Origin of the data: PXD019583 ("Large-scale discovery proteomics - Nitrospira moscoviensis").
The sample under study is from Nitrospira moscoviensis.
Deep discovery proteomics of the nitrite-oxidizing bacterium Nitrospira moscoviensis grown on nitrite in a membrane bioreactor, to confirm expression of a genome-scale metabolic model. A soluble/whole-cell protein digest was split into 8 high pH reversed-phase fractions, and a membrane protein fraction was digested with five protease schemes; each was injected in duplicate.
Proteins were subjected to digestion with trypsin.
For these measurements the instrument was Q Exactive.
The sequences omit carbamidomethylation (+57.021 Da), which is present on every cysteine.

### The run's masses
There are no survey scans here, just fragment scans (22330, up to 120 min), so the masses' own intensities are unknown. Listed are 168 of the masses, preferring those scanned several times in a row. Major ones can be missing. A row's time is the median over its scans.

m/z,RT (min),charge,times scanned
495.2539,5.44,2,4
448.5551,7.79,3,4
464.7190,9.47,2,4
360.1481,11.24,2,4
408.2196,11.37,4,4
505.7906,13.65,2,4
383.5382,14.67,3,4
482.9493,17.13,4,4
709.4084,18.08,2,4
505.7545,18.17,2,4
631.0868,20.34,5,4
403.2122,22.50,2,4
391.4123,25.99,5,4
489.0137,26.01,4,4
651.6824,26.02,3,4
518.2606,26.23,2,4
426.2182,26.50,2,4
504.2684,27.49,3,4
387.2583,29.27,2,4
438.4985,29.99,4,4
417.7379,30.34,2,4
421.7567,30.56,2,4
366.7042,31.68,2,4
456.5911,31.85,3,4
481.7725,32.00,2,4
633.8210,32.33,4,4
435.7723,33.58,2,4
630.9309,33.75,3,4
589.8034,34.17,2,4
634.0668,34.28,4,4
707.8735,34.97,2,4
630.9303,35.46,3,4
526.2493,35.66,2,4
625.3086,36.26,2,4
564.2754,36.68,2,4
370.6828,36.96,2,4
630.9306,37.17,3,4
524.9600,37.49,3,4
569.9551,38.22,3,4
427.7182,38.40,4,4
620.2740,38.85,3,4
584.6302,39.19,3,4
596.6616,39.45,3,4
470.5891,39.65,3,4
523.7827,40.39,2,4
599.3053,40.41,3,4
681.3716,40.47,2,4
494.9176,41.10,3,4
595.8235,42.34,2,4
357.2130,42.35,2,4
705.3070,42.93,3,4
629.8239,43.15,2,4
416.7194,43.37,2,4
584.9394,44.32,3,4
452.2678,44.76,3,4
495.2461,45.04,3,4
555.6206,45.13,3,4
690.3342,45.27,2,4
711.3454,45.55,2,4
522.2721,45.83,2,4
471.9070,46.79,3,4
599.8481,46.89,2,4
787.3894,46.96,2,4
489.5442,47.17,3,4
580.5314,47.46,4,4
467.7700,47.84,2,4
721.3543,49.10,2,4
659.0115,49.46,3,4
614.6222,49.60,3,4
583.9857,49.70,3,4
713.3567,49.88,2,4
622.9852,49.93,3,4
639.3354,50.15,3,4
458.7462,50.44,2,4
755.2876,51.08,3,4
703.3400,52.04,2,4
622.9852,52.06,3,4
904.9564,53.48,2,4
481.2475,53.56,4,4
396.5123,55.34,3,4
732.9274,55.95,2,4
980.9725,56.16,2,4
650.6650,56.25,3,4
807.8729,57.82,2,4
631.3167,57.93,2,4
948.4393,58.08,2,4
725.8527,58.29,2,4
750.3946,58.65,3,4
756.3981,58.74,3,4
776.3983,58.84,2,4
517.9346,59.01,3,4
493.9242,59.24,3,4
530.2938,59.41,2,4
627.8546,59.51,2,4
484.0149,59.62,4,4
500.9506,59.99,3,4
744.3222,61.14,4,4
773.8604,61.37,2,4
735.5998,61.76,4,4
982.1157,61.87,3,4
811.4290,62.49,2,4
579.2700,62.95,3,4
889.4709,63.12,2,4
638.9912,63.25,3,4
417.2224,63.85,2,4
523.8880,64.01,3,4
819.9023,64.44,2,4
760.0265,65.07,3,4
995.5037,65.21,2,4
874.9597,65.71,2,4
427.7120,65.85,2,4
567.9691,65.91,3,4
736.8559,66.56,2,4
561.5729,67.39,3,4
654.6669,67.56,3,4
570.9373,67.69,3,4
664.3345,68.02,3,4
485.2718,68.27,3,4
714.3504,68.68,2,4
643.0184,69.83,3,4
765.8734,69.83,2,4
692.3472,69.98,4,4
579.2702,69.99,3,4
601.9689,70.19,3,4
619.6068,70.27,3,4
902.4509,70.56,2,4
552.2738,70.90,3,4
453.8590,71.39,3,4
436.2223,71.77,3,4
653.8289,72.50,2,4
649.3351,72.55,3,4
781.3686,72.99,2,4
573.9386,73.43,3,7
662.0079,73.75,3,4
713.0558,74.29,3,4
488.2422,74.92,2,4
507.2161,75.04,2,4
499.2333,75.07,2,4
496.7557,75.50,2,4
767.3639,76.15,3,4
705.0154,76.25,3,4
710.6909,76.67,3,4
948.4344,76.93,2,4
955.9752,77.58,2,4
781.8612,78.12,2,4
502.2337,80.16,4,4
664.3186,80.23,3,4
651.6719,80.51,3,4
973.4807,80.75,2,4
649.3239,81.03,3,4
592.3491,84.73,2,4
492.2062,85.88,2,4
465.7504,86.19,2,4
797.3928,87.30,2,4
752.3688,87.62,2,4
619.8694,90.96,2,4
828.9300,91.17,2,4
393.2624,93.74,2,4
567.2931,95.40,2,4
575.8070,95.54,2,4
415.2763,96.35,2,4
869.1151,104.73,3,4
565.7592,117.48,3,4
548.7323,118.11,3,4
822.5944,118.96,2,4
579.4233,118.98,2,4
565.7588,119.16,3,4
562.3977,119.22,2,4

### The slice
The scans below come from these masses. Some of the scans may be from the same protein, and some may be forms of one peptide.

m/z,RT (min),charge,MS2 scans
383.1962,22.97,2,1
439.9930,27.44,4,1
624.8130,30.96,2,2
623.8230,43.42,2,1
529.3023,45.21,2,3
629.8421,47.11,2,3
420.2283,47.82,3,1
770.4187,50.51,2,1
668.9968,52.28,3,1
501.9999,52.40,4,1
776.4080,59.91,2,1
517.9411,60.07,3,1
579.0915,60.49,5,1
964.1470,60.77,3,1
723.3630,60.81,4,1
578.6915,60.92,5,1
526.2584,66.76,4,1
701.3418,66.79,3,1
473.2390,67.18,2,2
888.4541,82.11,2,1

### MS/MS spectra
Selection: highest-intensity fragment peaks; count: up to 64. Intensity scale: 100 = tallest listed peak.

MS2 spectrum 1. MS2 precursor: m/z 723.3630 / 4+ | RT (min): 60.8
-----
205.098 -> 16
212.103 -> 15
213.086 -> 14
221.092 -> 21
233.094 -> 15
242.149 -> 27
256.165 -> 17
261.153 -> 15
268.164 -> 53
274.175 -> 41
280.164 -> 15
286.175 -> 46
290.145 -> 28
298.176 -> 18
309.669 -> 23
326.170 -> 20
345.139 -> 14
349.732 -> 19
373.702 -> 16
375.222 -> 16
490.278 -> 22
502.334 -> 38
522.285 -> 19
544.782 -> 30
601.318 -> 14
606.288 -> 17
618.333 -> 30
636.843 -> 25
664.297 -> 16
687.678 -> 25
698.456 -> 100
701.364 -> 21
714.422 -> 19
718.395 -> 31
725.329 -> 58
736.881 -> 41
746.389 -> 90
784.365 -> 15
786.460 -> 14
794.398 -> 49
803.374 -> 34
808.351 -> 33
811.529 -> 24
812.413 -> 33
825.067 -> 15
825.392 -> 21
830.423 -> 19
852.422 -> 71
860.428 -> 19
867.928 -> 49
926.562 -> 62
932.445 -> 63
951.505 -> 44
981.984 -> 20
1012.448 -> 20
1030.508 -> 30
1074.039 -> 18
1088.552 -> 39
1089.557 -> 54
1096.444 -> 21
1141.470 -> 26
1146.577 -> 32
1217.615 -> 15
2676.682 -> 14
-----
ID: LATIQTDSPVEFDAEALHVKPAHEDR with an M+1 precursor (confident, 99%)
From: DNA polymerase I (polA, A0A0K2GIU7)
Matched peaks: 268.16 (b3-H2O), 286.18 (b3), 290.15 (y2), 326.17 (internal-PVE), 345.14 (internal-QTD), 544.78 (y9^2), 601.32 (y10^2), 636.84 (y11^2), 701.36 (y12^2), 736.88 (y13^2), 794.40 (y14^2), 812.41 (b8-H2O), 830.42 (b8), 852.42 (y7), 867.93 (y15^2), 932.45 (y16^2), 951.51 (y8), 981.98 (y17^2), 1030.51 (y18^2), 1088.55 (y9), 1089.56 (y9 iso1)

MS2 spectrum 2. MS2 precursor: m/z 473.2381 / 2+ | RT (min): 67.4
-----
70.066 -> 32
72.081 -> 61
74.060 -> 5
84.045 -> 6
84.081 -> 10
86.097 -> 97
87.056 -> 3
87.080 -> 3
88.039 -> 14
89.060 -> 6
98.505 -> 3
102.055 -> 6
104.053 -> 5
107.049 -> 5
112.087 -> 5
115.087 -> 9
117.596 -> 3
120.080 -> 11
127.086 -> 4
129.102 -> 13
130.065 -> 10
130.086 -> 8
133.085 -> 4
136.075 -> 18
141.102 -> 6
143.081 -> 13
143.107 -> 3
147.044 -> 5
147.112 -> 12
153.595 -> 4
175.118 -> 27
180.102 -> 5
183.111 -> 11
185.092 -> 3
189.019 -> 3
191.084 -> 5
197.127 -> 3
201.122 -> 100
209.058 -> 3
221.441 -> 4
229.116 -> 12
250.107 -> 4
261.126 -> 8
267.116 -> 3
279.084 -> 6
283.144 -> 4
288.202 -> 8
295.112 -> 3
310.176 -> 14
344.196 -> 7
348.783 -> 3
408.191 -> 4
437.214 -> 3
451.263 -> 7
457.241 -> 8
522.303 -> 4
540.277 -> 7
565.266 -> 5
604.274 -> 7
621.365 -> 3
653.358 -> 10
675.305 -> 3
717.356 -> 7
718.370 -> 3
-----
ID: DLLM(ox)FYK (confident, 99%)
From: CBS domain-containing protein (NITMOv2_1735, A0A0K2GB32)
Matched peaks: 84.08 (K-NH3 immonium), 86.10 (L/I immonium), 88.04 (a1), 104.05 (M immonium), 120.08 (F immonium), 129.10 (y1-H2O), 130.09 (y1-NH3), 136.08 (Y immonium), 147.11 (y1), 201.12 (a2), 229.12 (b2), 261.13 (internal-LM(ox)), 310.18 (y2), 408.19 (internal-LM(ox)F), 457.24 (y3), 540.28 (y4-CH4SO), 604.27 (y4), 653.36 (y5-CH4SO), 717.36 (y5)

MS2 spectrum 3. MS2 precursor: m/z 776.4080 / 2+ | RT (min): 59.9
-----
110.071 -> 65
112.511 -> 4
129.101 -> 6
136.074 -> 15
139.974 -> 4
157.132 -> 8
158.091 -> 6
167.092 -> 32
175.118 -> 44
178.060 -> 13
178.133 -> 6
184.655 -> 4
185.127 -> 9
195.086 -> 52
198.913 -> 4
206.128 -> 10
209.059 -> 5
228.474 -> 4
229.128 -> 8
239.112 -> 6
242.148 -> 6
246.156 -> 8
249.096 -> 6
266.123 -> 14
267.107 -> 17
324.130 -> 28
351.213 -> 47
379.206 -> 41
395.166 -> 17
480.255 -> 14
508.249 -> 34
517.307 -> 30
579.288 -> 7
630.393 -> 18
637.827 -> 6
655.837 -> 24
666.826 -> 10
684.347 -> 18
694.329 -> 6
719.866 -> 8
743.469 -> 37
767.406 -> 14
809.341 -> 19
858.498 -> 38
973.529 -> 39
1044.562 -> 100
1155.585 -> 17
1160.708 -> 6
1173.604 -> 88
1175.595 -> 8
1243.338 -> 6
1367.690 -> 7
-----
ID: LAGHEADDIIGTLAR (confident, 99%)
From: DNA polymerase I (polA, A0A0K2GIU7)
Matched peaks: 110.07 (H immonium), 157.13 (a2), 158.09 (y1-NH3), 167.09 (internal-GH-CO), 175.12 (y1), 185.13 (b2), 195.09 (internal-GH), 229.13 (y2-NH3), 239.11 (internal-HE-CO), 242.15 (b3), 246.16 (y2), 249.10 (internal-HE-H2O), 266.12 (internal-AGH), 267.11 (internal-HE), 324.13 (internal-GHE), 351.21 (a4), 379.21 (b4), 395.17 (internal-AGHE), 480.26 (a5), 508.25 (b5), 517.31 (y5), 579.29 (b6), 630.39 (y6), 655.84 (y12^2), 684.35 (y13^2), 719.87 (y14^2), 743.47 (y7), 767.41 (p-H2O^2), 809.34 (b8), 858.50 (y8), 973.53 (y9), 1044.56 (y10), 1155.59 (y11-H2O), 1173.60 (y11), 1367.69 (y13)

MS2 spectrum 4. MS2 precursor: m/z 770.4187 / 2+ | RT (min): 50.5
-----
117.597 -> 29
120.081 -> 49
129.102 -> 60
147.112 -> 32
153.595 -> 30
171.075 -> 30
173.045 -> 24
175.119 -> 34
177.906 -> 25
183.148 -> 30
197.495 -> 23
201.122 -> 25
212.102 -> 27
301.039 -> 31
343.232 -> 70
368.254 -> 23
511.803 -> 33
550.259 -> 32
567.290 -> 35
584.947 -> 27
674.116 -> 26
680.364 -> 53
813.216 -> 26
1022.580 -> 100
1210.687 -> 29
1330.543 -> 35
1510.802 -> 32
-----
ID: LSSTEPNLQNIPVK (probable, 90%)
From: DNA polymerase I (polA, A0A0K2GIU7)
Matched peaks: 129.10 (y1-H2O), 147.11 (y1), 201.12 (b2), 343.23 (y3), 511.80 (y9^2), 680.36 (internal-PNLQNI)

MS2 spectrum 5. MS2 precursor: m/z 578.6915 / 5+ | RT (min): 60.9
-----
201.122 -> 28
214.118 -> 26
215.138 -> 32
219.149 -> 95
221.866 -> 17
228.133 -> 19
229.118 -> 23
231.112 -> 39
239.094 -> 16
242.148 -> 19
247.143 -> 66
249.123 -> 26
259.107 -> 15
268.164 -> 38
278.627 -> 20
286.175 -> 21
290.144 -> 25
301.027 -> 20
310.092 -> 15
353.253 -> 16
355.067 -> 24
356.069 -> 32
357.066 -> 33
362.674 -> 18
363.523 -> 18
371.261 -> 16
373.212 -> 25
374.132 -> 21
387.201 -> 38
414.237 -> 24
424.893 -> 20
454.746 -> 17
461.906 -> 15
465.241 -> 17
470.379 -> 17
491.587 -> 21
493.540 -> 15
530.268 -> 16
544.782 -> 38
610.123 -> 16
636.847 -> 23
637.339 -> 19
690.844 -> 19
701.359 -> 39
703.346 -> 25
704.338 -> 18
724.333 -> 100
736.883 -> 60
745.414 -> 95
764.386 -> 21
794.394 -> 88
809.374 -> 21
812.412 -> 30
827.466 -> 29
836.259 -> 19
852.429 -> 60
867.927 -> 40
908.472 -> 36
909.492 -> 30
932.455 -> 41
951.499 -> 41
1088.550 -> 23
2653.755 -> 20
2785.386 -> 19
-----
ID: LATIQTDSPVEFDAEALHVKPAHEDR (confident, 99%)
From: DNA polymerase I (polA, A0A0K2GIU7)
Matched peaks: 268.16 (b3-H2O), 278.63 (y4^2), 286.18 (b3), 290.14 (y2), 362.67 (y6^2), 363.52 (y9^3), 424.89 (y11^3), 491.59 (y13^3), 544.78 (y9^2), 636.85 (y11^2), 701.36 (y12^2), 724.33 (y6), 736.88 (y13^2), 794.39 (y14^2), 812.41 (b8-H2O), 852.43 (y7), 867.93 (y15^2), 932.46 (y16^2), 951.50 (y8), 1088.55 (y9)

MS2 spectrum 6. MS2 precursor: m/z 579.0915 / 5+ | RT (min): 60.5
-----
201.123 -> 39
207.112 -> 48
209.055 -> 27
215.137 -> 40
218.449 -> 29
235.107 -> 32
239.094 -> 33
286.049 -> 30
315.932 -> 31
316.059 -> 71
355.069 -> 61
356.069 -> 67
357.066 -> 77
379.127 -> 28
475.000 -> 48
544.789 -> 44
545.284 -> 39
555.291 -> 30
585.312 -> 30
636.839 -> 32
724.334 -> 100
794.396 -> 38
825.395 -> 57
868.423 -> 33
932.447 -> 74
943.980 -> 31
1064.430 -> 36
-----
ID: LATIQTDSPVEFDAEALHVKPAHEDR with an M+2 precursor (possible, 60%)
From: DNA polymerase I (polA, A0A0K2GIU7), if the peptide is right
Matched peaks: 544.79 (y9^2), 636.84 (y11^2), 724.33 (y6), 794.40 (y14^2), 932.45 (y16^2)

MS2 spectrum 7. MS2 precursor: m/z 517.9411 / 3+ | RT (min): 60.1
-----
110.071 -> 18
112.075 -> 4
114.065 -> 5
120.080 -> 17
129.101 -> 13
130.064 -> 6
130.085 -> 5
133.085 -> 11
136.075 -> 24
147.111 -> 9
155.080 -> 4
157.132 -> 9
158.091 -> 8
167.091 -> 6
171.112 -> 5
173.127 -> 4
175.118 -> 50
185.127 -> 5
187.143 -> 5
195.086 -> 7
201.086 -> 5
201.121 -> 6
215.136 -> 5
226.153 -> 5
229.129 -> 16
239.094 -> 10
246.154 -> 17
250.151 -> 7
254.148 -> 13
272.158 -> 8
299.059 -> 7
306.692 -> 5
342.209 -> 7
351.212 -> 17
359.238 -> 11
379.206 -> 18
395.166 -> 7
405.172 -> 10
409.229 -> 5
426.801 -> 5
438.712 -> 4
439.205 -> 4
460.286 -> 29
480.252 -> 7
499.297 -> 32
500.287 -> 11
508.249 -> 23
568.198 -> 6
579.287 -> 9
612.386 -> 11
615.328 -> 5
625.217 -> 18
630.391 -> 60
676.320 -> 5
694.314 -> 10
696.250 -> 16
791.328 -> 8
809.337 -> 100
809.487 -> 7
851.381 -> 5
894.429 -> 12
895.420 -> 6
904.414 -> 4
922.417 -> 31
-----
The same neutral mass as scan 3, at another charge and at about the same time. Recurring here: scan 3's b2, b4, b5, b6, b8, y1, y2 and y6.
ID: LAGHEADDIIGTLAR (confident, 99%)
From: DNA polymerase I (polA, A0A0K2GIU7)
Matched peaks: 110.07 (H immonium), 157.13 (a2), 158.09 (y1-NH3), 167.09 (internal-GH-CO), 171.11 (internal-IG), 175.12 (y1), 185.13 (b2), 187.14 (internal-TL-CO), 195.09 (internal-GH), 201.09 (internal-EA), 215.14 (internal-TL), 229.13 (y2-NH3), 246.15 (y2), 250.15 (y5-H2O^2), 254.15 (internal-IGT-H2O), 272.16 (internal-IGT), 306.69 (y6-H2O^2), 342.21 (y3-NH3), 351.21 (a4), 359.24 (y3), 379.21 (b4), 395.17 (internal-AGHE), 405.17 (b8^2), 460.29 (y4), 480.25 (a5), 499.30 (y5-H2O), 508.25 (b5), 579.29 (b6), 612.39 (y6-H2O), 630.39 (y6), 694.31 (b7), 791.33 (b8-H2O), 809.34 (b8), 894.43 (a9), 904.41 (b9-H2O), 922.42 (b9)

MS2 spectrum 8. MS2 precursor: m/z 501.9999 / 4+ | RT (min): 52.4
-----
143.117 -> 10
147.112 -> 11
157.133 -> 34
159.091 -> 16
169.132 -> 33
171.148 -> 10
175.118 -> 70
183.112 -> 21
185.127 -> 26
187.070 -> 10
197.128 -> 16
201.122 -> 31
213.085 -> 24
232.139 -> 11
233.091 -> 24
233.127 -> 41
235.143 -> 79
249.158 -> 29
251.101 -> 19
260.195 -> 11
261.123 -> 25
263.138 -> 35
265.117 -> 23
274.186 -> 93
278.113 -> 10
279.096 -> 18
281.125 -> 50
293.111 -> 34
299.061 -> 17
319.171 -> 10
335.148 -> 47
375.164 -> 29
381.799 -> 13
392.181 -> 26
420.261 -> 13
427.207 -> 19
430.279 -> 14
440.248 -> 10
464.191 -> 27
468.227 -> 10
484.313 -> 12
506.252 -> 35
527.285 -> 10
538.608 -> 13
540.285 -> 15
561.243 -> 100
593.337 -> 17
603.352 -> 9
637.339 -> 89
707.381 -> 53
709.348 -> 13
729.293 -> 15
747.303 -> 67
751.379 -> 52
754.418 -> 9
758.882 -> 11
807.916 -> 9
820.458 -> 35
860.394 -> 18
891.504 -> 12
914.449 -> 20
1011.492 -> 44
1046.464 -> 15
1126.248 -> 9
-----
ID: IYDPVKDKWIGEPECR (confident, 99%)
From: DNA polymerase I (polA, A0A0K2GIU7)
Matched peaks: 159.09 (W immonium), 175.12 (y1), 249.16 (a2), 281.13 (y4^2), 335.15 (y2), 392.18 (b3), 440.25 (internal-DPVK), 464.19 (y3), 506.25 (y12^3), 538.61 (y13^3), 561.24 (y4), 709.35 (y11^2), 729.29 (y6-H2O), 747.30 (y6), 754.42 (internal-PVKDKW), 758.88 (y12^2), 860.39 (y7), 1046.46 (y8)
Further peaks fit a co-eluting peptide: VYEVPYNPLHDR, charge 3, m/z 501.25; its peaks: 263.14 (b2), 427.21 (y3), 540.29 (y4), 637.34 (y5), 751.38 (y6), 914.45 (y7), 1011.49 (y8)

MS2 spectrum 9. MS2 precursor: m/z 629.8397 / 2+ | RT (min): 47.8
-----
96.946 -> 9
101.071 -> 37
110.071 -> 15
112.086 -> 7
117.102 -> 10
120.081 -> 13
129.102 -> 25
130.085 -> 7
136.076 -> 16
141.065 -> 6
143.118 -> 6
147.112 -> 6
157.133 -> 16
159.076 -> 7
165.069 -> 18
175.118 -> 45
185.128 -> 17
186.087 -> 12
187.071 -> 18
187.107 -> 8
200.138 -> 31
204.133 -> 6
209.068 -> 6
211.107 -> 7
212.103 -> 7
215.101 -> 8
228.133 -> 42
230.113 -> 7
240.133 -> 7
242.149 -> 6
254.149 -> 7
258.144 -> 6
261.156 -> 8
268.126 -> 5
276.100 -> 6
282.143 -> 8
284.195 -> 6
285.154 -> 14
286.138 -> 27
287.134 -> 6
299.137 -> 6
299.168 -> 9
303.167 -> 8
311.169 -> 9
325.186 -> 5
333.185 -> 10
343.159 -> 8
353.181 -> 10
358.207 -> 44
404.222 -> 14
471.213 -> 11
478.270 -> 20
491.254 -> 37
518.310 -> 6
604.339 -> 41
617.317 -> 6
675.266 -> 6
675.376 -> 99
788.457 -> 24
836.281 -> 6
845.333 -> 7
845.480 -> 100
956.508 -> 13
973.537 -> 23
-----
ID: ADVQGIALSAASR (confident, 99%)
From: DNA polymerase I (polA, A0A0K2GIU7)
Matched peaks: 101.07 (Q immonium), 112.09 (R-NH3 immonium), 157.13 (internal-IA-CO), 159.08 (a2), 175.12 (y1), 185.13 (internal-IA), 186.09 (internal-QG), 187.07 (b2), 187.11 (internal-DV-CO), 200.14 (internal-VQ-CO), 212.10 (internal-SAA-H2O), 215.10 (internal-DV), 228.13 (internal-VQ), 230.11 (internal-SAA), 242.15 (internal-GIA), 258.14 (a3), 268.13 (b3-H2O), 285.15 (internal-VQG), 286.14 (b3), 299.17 (internal-QGI), 333.19 (y3), 343.16 (internal-DVQ), 404.22 (y4), 471.21 (b5), 478.27 (y10-H2O^2), 491.25 (y5), 604.34 (y6), 675.38 (y7), 788.46 (y8), 845.48 (y9), 956.51 (y10-NH3), 973.54 (y10)

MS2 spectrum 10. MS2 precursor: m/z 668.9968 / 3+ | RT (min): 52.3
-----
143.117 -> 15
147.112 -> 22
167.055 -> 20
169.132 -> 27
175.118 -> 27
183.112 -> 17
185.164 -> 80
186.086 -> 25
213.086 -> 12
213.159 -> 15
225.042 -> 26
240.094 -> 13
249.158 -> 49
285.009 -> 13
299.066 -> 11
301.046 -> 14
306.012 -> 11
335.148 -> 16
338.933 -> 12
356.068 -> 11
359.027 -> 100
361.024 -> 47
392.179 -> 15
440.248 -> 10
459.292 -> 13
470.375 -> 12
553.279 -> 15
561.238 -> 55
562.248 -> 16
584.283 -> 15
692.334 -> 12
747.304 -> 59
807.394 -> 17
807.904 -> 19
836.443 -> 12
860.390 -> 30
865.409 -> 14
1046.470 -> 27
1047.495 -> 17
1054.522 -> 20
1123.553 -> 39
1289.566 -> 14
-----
The same neutral mass as scan 8, in a different charge state and at about the same time. The peaks in common include that scan's b3, y1, y2, y4, y6, y7 and y8.
ID: IYDPVKDKWIGEPECR (probable, 90%)
From: DNA polymerase I (polA, A0A0K2GIU7)
Matched peaks: 175.12 (y1), 249.16 (a2), 335.15 (y2), 392.18 (b3), 440.25 (internal-DPVK), 561.24 (y4), 747.30 (y6), 807.39 (y13^2), 860.39 (y7), 1046.47 (y8), 1289.57 (y10)

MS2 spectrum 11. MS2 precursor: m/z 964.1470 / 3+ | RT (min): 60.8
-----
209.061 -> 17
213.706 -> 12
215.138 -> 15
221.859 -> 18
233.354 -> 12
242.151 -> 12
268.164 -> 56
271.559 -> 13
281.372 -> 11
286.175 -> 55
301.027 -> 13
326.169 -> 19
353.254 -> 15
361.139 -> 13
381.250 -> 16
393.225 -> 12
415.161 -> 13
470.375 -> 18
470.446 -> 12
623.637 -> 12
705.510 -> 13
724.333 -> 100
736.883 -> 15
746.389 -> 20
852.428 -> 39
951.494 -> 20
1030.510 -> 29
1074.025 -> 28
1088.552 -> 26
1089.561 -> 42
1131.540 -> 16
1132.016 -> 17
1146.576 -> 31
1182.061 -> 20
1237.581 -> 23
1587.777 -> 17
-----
ID: LATIQTDSPVEFDAEALHVKPAHEDR with an M+1 precursor (probable, 90%)
From: DNA polymerase I (polA, A0A0K2GIU7)
Matched peaks: 215.14 (internal-TI), 268.16 (b3-H2O), 286.18 (b3), 326.17 (internal-PVE), 381.25 (b4-H2O), 724.33 (y6), 736.88 (y13^2), 852.43 (y7), 951.49 (y8), 1030.51 (y18^2), 1074.03 (y19^2), 1088.55 (y9), 1089.56 (y9 iso1), 1131.54 (y20^2), 1182.06 (y21^2), 1237.58 (y22-NH3^2), 1587.78 (y14)

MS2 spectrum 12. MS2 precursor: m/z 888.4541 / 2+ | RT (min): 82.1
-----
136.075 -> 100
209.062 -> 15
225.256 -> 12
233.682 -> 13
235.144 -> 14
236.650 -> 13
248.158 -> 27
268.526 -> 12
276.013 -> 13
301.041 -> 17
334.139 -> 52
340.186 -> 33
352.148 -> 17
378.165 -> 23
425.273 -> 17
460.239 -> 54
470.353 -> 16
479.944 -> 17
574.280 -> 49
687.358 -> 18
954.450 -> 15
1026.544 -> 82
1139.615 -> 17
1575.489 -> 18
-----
ID: STYVDALPELINPDTK (probable, 90%)
From: DNA polymerase I (polA, A0A0K2GIU7)
Matched peaks: 136.08 (Y immonium), 248.16 (y2), 334.14 (b3-H2O), 340.19 (internal-LPE), 352.15 (b3), 378.17 (internal-YVD), 460.24 (y4), 574.28 (y5), 687.36 (y6), 1026.54 (y9), 1139.62 (y10)

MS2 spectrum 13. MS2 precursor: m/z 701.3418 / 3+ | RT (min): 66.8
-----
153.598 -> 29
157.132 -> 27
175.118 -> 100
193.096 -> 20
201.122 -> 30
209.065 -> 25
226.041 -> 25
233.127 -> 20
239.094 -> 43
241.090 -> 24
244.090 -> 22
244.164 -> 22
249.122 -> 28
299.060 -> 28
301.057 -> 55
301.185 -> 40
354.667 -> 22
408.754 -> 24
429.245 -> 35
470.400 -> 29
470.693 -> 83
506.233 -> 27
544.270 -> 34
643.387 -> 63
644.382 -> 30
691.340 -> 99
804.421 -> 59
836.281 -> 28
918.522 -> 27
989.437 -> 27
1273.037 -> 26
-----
ID: EFKDAHDDVQLIFDGAGPK (probable, 90%)
From: DsrE family protein (NITMOv2_4227, A0A0K2GI45)
Matched peaks: 244.09 (internal-DGA), 244.16 (y2), 249.12 (a2), 301.19 (y3), 429.25 (y5), 470.69 (b8-H2O^2), 544.27 (y6), 691.34 (y7), 804.42 (y8)

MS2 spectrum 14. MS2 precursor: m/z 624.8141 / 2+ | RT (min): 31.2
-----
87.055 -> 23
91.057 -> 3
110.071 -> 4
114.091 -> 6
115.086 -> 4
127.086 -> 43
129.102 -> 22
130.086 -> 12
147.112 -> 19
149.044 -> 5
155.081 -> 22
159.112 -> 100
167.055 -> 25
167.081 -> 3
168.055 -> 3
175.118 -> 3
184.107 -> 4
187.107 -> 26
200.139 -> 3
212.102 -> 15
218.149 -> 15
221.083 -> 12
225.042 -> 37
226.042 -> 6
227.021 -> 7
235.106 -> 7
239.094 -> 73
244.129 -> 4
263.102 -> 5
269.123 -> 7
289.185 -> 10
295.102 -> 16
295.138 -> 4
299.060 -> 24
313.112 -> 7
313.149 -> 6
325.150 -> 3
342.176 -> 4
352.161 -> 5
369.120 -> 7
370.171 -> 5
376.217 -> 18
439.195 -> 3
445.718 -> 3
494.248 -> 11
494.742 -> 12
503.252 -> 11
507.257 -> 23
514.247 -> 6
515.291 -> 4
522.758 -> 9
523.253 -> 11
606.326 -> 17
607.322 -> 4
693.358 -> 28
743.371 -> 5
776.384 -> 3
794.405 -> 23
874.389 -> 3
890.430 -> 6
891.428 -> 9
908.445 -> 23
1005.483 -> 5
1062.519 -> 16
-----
ID: SVGPNTSVMSAAK (confident, 99%)
From: CBS domain-containing protein (NITMOv2_1735, A0A0K2GB32)
Matched peaks: 87.06 (N immonium), 127.09 (internal-GP-CO), 129.10 (y1-H2O), 130.09 (y1-NH3), 147.11 (y1), 155.08 (internal-GP), 159.11 (a2), 184.11 (internal-PN-CO), 187.11 (b2), 200.14 (y2-H2O), 212.10 (internal-PN), 218.15 (y2), 244.13 (b3), 269.12 (internal-GPN), 289.19 (y3), 295.14 (internal-PNT-H2O), 313.15 (internal-PNT), 370.17 (internal-GPNT), 376.22 (y4), 445.72 (y9-H2O^2), 494.25 (y10-H2O^2), 494.74 (y10-NH3^2), 503.25 (y10^2), 507.26 (y5), 522.76 (y11-H2O^2), 523.25 (y11-NH3^2), 606.33 (y6), 693.36 (y7), 794.41 (y8), 890.43 (y9-H2O), 908.45 (y9), 1062.52 (y11)

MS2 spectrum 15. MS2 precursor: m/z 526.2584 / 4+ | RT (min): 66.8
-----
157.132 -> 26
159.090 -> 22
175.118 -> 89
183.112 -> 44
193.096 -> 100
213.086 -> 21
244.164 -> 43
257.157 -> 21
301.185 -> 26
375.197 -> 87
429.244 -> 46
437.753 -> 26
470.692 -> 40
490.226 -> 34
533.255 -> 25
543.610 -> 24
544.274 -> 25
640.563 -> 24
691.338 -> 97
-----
Same neutral mass as scan 13, in a different charge state and at about the same time. The peaks in common include that scan's y2, y3, y5, y6 and y7.
ID: EFKDAHDDVQLIFDGAGPK (probable, 90%)
From: DsrE family protein (NITMOv2_4227, A0A0K2GI45)
Matched peaks: 244.16 (y2), 301.19 (y3), 429.24 (y5), 470.69 (b8-H2O^2), 544.27 (y6), 691.34 (y7)

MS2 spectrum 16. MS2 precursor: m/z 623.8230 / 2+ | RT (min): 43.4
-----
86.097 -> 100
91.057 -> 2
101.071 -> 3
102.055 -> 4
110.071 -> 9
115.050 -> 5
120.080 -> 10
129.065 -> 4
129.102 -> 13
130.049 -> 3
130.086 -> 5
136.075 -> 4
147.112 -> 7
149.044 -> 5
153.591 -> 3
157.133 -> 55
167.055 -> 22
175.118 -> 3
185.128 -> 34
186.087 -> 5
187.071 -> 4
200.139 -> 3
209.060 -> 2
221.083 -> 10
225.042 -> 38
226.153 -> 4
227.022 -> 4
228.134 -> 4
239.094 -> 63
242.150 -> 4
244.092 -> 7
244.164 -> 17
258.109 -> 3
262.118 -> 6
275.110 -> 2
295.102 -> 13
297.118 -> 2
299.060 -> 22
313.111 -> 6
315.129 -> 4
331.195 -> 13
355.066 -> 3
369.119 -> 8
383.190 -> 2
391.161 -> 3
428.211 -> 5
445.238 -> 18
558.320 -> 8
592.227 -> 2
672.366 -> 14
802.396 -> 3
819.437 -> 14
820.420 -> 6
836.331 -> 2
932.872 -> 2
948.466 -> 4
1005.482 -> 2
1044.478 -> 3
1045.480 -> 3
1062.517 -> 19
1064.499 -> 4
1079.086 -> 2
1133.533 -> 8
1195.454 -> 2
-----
ID: LAGGEFNINSPK (confident, 99%)
From: DNA polymerase I (polA, A0A0K2GIU7)
Matched peaks: 86.10 (L/I immonium), 101.07 (internal-AG-CO), 102.06 (E immonium), 115.05 (internal-GG), 120.08 (F immonium), 129.07 (internal-AG), 129.10 (y1-H2O), 130.09 (y1-NH3), 147.11 (y1), 157.13 (a2), 185.13 (b2), 186.09 (internal-AGG), 187.07 (internal-GE), 200.14 (internal-NI-CO), 226.15 (y2-H2O), 228.13 (internal-NI), 242.15 (b3), 244.09 (internal-GGE), 244.16 (y2), 262.12 (internal-FN), 315.13 (internal-AGGE), 331.20 (y3), 391.16 (internal-EFN), 428.21 (b5), 445.24 (y4), 558.32 (y5), 672.37 (y6), 802.40 (b8), 819.44 (y7), 948.47 (y8), 1005.48 (y9), 1045.48 (y10-NH3), 1062.52 (y10)

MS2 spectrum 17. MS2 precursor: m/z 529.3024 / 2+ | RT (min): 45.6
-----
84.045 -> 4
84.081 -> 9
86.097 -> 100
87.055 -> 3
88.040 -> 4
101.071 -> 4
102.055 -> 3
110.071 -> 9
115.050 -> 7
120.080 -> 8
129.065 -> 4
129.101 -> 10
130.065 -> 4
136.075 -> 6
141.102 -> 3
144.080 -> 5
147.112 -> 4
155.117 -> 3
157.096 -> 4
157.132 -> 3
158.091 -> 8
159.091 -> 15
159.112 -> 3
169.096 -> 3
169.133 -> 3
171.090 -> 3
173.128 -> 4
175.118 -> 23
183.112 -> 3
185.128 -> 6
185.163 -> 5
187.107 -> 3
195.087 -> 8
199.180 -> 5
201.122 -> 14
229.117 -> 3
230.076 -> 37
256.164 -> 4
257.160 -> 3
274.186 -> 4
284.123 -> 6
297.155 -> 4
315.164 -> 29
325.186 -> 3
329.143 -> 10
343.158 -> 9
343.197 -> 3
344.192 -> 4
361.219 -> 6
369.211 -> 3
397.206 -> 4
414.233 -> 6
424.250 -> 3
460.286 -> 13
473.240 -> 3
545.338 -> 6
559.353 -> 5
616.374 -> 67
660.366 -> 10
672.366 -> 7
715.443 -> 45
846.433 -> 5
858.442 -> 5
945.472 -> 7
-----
ID: GGDIVGVVSVR (confident, 99%)
From: CBS domain-containing protein (NITMOv2_1735, A0A0K2GB32)
Matched peaks: 86.10 (L/I immonium), 87.06 (a2), 88.04 (D immonium), 115.05 (b2), 129.10 (internal-VG-CO), 157.10 (internal-VG), 158.09 (y1-NH3), 159.11 (internal-VS-CO), 169.10 (internal-VS-H2O), 175.12 (y1), 187.11 (internal-VS), 201.12 (internal-DI-CO), 229.12 (internal-DI), 230.08 (b3), 256.16 (internal-VGV), 257.16 (y2-NH3), 274.19 (y2), 315.16 (a4), 343.16 (b4), 343.20 (internal-GVVS), 344.19 (y3-NH3), 361.22 (y3), 460.29 (y4), 559.35 (y5), 616.37 (y6), 715.44 (y7)

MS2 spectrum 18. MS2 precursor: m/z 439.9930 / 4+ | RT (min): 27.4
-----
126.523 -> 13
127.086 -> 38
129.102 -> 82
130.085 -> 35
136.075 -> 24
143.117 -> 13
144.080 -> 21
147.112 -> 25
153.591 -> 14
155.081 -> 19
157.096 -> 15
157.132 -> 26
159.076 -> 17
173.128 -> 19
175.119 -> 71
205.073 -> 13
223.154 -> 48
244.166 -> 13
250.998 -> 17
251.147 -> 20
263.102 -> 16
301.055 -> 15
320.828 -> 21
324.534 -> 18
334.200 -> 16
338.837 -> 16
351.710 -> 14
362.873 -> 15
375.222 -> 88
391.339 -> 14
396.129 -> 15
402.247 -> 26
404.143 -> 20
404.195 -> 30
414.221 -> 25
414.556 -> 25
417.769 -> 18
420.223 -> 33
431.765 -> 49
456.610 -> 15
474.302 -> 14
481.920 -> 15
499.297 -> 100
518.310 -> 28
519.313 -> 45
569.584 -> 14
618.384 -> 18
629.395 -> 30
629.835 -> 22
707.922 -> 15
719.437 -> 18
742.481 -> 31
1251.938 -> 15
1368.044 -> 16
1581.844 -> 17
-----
ID: RRPIPELHSGDPVQR (probable, 90%)
From: DNA polymerase I (polA, A0A0K2GIU7)
Matched peaks: 175.12 (y1), 362.87 (b9^3), 375.22 (b6^2), 402.25 (y3), 420.22 (b11^3), 431.77 (b7^2), 499.30 (y4), 629.84 (b11^2)

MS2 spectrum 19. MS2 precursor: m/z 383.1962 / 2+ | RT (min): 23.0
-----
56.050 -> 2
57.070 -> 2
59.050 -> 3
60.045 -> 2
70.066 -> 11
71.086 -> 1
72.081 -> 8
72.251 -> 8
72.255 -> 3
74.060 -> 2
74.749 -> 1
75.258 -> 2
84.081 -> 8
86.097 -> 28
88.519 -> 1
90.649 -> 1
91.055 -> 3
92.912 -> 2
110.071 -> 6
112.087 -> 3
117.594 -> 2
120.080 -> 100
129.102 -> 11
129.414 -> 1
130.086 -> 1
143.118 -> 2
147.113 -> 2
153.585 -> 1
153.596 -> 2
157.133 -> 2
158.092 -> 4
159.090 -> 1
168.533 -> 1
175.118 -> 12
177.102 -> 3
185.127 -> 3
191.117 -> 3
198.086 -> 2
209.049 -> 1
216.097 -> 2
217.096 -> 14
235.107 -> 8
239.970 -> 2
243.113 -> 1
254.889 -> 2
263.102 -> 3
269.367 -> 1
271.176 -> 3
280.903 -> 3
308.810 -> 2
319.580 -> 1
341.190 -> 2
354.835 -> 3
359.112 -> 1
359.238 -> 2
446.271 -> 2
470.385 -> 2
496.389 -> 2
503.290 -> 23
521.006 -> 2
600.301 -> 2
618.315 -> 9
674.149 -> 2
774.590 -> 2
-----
ID: FDGSALR (confident, 99%)
From: Lipoprotein (NITMOv2_1176, A0A0K2GAH5)
Matched peaks: 60.05 (S immonium), 86.10 (L/I immonium), 112.09 (R-NH3 immonium), 120.08 (F immonium), 157.13 (internal-AL-CO), 158.09 (y1-NH3), 175.12 (y1), 185.13 (internal-AL), 198.09 (internal-GSA-H2O), 216.10 (internal-GSA), 235.11 (a2), 263.10 (b2), 271.18 (y2-NH3), 359.24 (y3), 446.27 (y4), 503.29 (y5), 600.30 (y6-H2O), 618.32 (y6)

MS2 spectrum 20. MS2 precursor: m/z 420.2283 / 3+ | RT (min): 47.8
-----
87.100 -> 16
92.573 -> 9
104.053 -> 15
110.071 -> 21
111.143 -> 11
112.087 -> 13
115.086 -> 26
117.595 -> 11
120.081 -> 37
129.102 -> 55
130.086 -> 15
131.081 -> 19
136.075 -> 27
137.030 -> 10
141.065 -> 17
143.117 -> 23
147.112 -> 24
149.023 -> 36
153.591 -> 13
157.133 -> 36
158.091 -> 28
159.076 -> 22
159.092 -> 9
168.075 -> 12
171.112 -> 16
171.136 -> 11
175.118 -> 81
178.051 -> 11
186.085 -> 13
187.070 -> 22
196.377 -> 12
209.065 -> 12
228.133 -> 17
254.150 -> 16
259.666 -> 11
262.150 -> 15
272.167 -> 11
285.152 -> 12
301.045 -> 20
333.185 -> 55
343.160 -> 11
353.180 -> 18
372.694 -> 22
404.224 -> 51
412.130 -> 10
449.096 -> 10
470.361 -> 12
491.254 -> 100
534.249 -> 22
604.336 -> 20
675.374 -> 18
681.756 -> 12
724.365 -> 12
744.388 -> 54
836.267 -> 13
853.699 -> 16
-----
The same neutral mass as scan 9, at another charge and at about the same time. Recurring here: scan 9's b2, y1, y3, y4, y5, y6 and y7.
ID: ADVQGIALSAASR (confident, 99%)
From: DNA polymerase I (polA, A0A0K2GIU7)
Matched peaks: 112.09 (R-NH3 immonium), 158.09 (y1-NH3), 159.08 (a2), 175.12 (y1), 187.07 (b2), 262.15 (y2), 285.15 (internal-VQG), 333.19 (y3), 343.16 (internal-DVQ), 404.22 (y4), 491.25 (y5), 604.34 (y6), 675.37 (y7)

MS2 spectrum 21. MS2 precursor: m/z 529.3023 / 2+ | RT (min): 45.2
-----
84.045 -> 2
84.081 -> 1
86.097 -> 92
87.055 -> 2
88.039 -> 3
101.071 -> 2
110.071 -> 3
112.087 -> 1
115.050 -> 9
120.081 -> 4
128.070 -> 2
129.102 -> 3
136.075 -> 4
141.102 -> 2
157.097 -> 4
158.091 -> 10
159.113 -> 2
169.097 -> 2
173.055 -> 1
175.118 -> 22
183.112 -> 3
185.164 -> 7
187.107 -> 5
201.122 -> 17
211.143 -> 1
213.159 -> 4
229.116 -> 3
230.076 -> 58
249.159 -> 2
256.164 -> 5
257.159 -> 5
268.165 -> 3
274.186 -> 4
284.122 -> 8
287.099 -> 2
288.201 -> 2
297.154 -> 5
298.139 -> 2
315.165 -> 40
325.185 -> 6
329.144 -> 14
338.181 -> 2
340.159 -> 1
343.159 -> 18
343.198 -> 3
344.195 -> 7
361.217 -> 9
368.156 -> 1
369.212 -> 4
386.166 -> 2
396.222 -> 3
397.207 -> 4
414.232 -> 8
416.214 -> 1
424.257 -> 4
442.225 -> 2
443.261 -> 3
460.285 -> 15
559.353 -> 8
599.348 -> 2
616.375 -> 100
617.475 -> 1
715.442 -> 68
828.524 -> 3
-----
Same precursor as scan 17 and at about the same time. The peaks in common include that scan's b4, y1, y2, y3, y4, y5, y6 and y7.
ID: GGDIVGVVSVR (confident, 99%)
From: CBS domain-containing protein (NITMOv2_1735, A0A0K2GB32)
Matched peaks: 86.10 (L/I immonium), 87.06 (a2), 88.04 (D immonium), 112.09 (R-NH3 immonium), 115.05 (b2), 129.10 (internal-VG-CO), 157.10 (internal-VG), 158.09 (y1-NH3), 159.11 (internal-VS-CO), 169.10 (internal-VS-H2O), 173.06 (internal-GD), 175.12 (y1), 185.16 (internal-IV-CO), 187.11 (internal-VS), 201.12 (internal-DI-CO), 213.16 (internal-IV), 229.12 (internal-DI), 230.08 (b3), 256.16 (internal-VGV), 257.16 (y2-NH3), 274.19 (y2), 315.17 (a4), 343.16 (b4), 343.20 (internal-GVVS), 344.20 (y3-NH3), 361.22 (y3), 414.23 (a5), 442.23 (b5), 443.26 (y4-NH3), 460.29 (y4), 559.35 (y5), 599.35 (y6-NH3), 616.38 (y6), 715.44 (y7), 828.52 (y8)

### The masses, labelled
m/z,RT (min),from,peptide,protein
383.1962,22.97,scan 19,FDGSALR,Lipoprotein (A0A0K2GAH5)
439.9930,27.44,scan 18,RRPIPELHSGDPVQR,polA
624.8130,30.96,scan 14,SVGPNTSVMSAAK,CBS domain-containing protein (A0A0K2GB32)
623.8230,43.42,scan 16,LAGGEFNINSPK,polA
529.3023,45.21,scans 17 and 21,GGDIVGVVSVR,CBS domain-containing protein (A0A0K2GB32)
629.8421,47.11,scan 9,ADVQGIALSAASR,polA
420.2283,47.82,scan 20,ADVQGIALSAASR,polA
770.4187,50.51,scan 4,LSSTEPNLQNIPVK,polA
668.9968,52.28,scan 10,IYDPVKDKWIGEPECR,polA
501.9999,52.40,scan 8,IYDPVKDKWIGEPECR,polA
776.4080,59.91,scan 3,LAGHEADDIIGTLAR,polA
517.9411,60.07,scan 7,LAGHEADDIIGTLAR,polA
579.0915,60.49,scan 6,LATIQTDSPVEFDAEALHVKPAHEDR with an M+2 precursor (uncertain),"polA, if the peptide is right"
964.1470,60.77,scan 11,LATIQTDSPVEFDAEALHVKPAHEDR with an M+1 precursor,polA
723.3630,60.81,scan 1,LATIQTDSPVEFDAEALHVKPAHEDR with an M+1 precursor,polA
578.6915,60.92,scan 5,LATIQTDSPVEFDAEALHVKPAHEDR,polA
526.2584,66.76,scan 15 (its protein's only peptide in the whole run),EFKDAHDDVQLIFDGAGPK,DsrE family protein (A0A0K2GI45) (rests on one peptide)
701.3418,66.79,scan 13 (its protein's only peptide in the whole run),EFKDAHDDVQLIFDGAGPK,DsrE family protein (A0A0K2GI45) (rests on one peptide)
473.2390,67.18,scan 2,DLLM(ox)FYK,CBS domain-containing protein (A0A0K2GB32)
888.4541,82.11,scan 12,STYVDALPELINPDTK,polA

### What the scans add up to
- Scans 1, 3, 4, 5, 7, 8, 9, 10, 11, 12, 16, 18 and 20: 8 peptides of DNA polymerase I (polA, A0A0K2GIU7). These scans cover residues 104-118, 146-161, 238-263, 330-342, 520-531, 584-599, 615-628 and 768-782 of its 878 residues. Scan 6 may belong here too.
- Scans 2, 14, 17 and 21: 3 peptides of CBS domain-containing protein (NITMOv2_1735, A0A0K2GB32). These scans cover residues 15-27 and 107-124 of its 144 residues.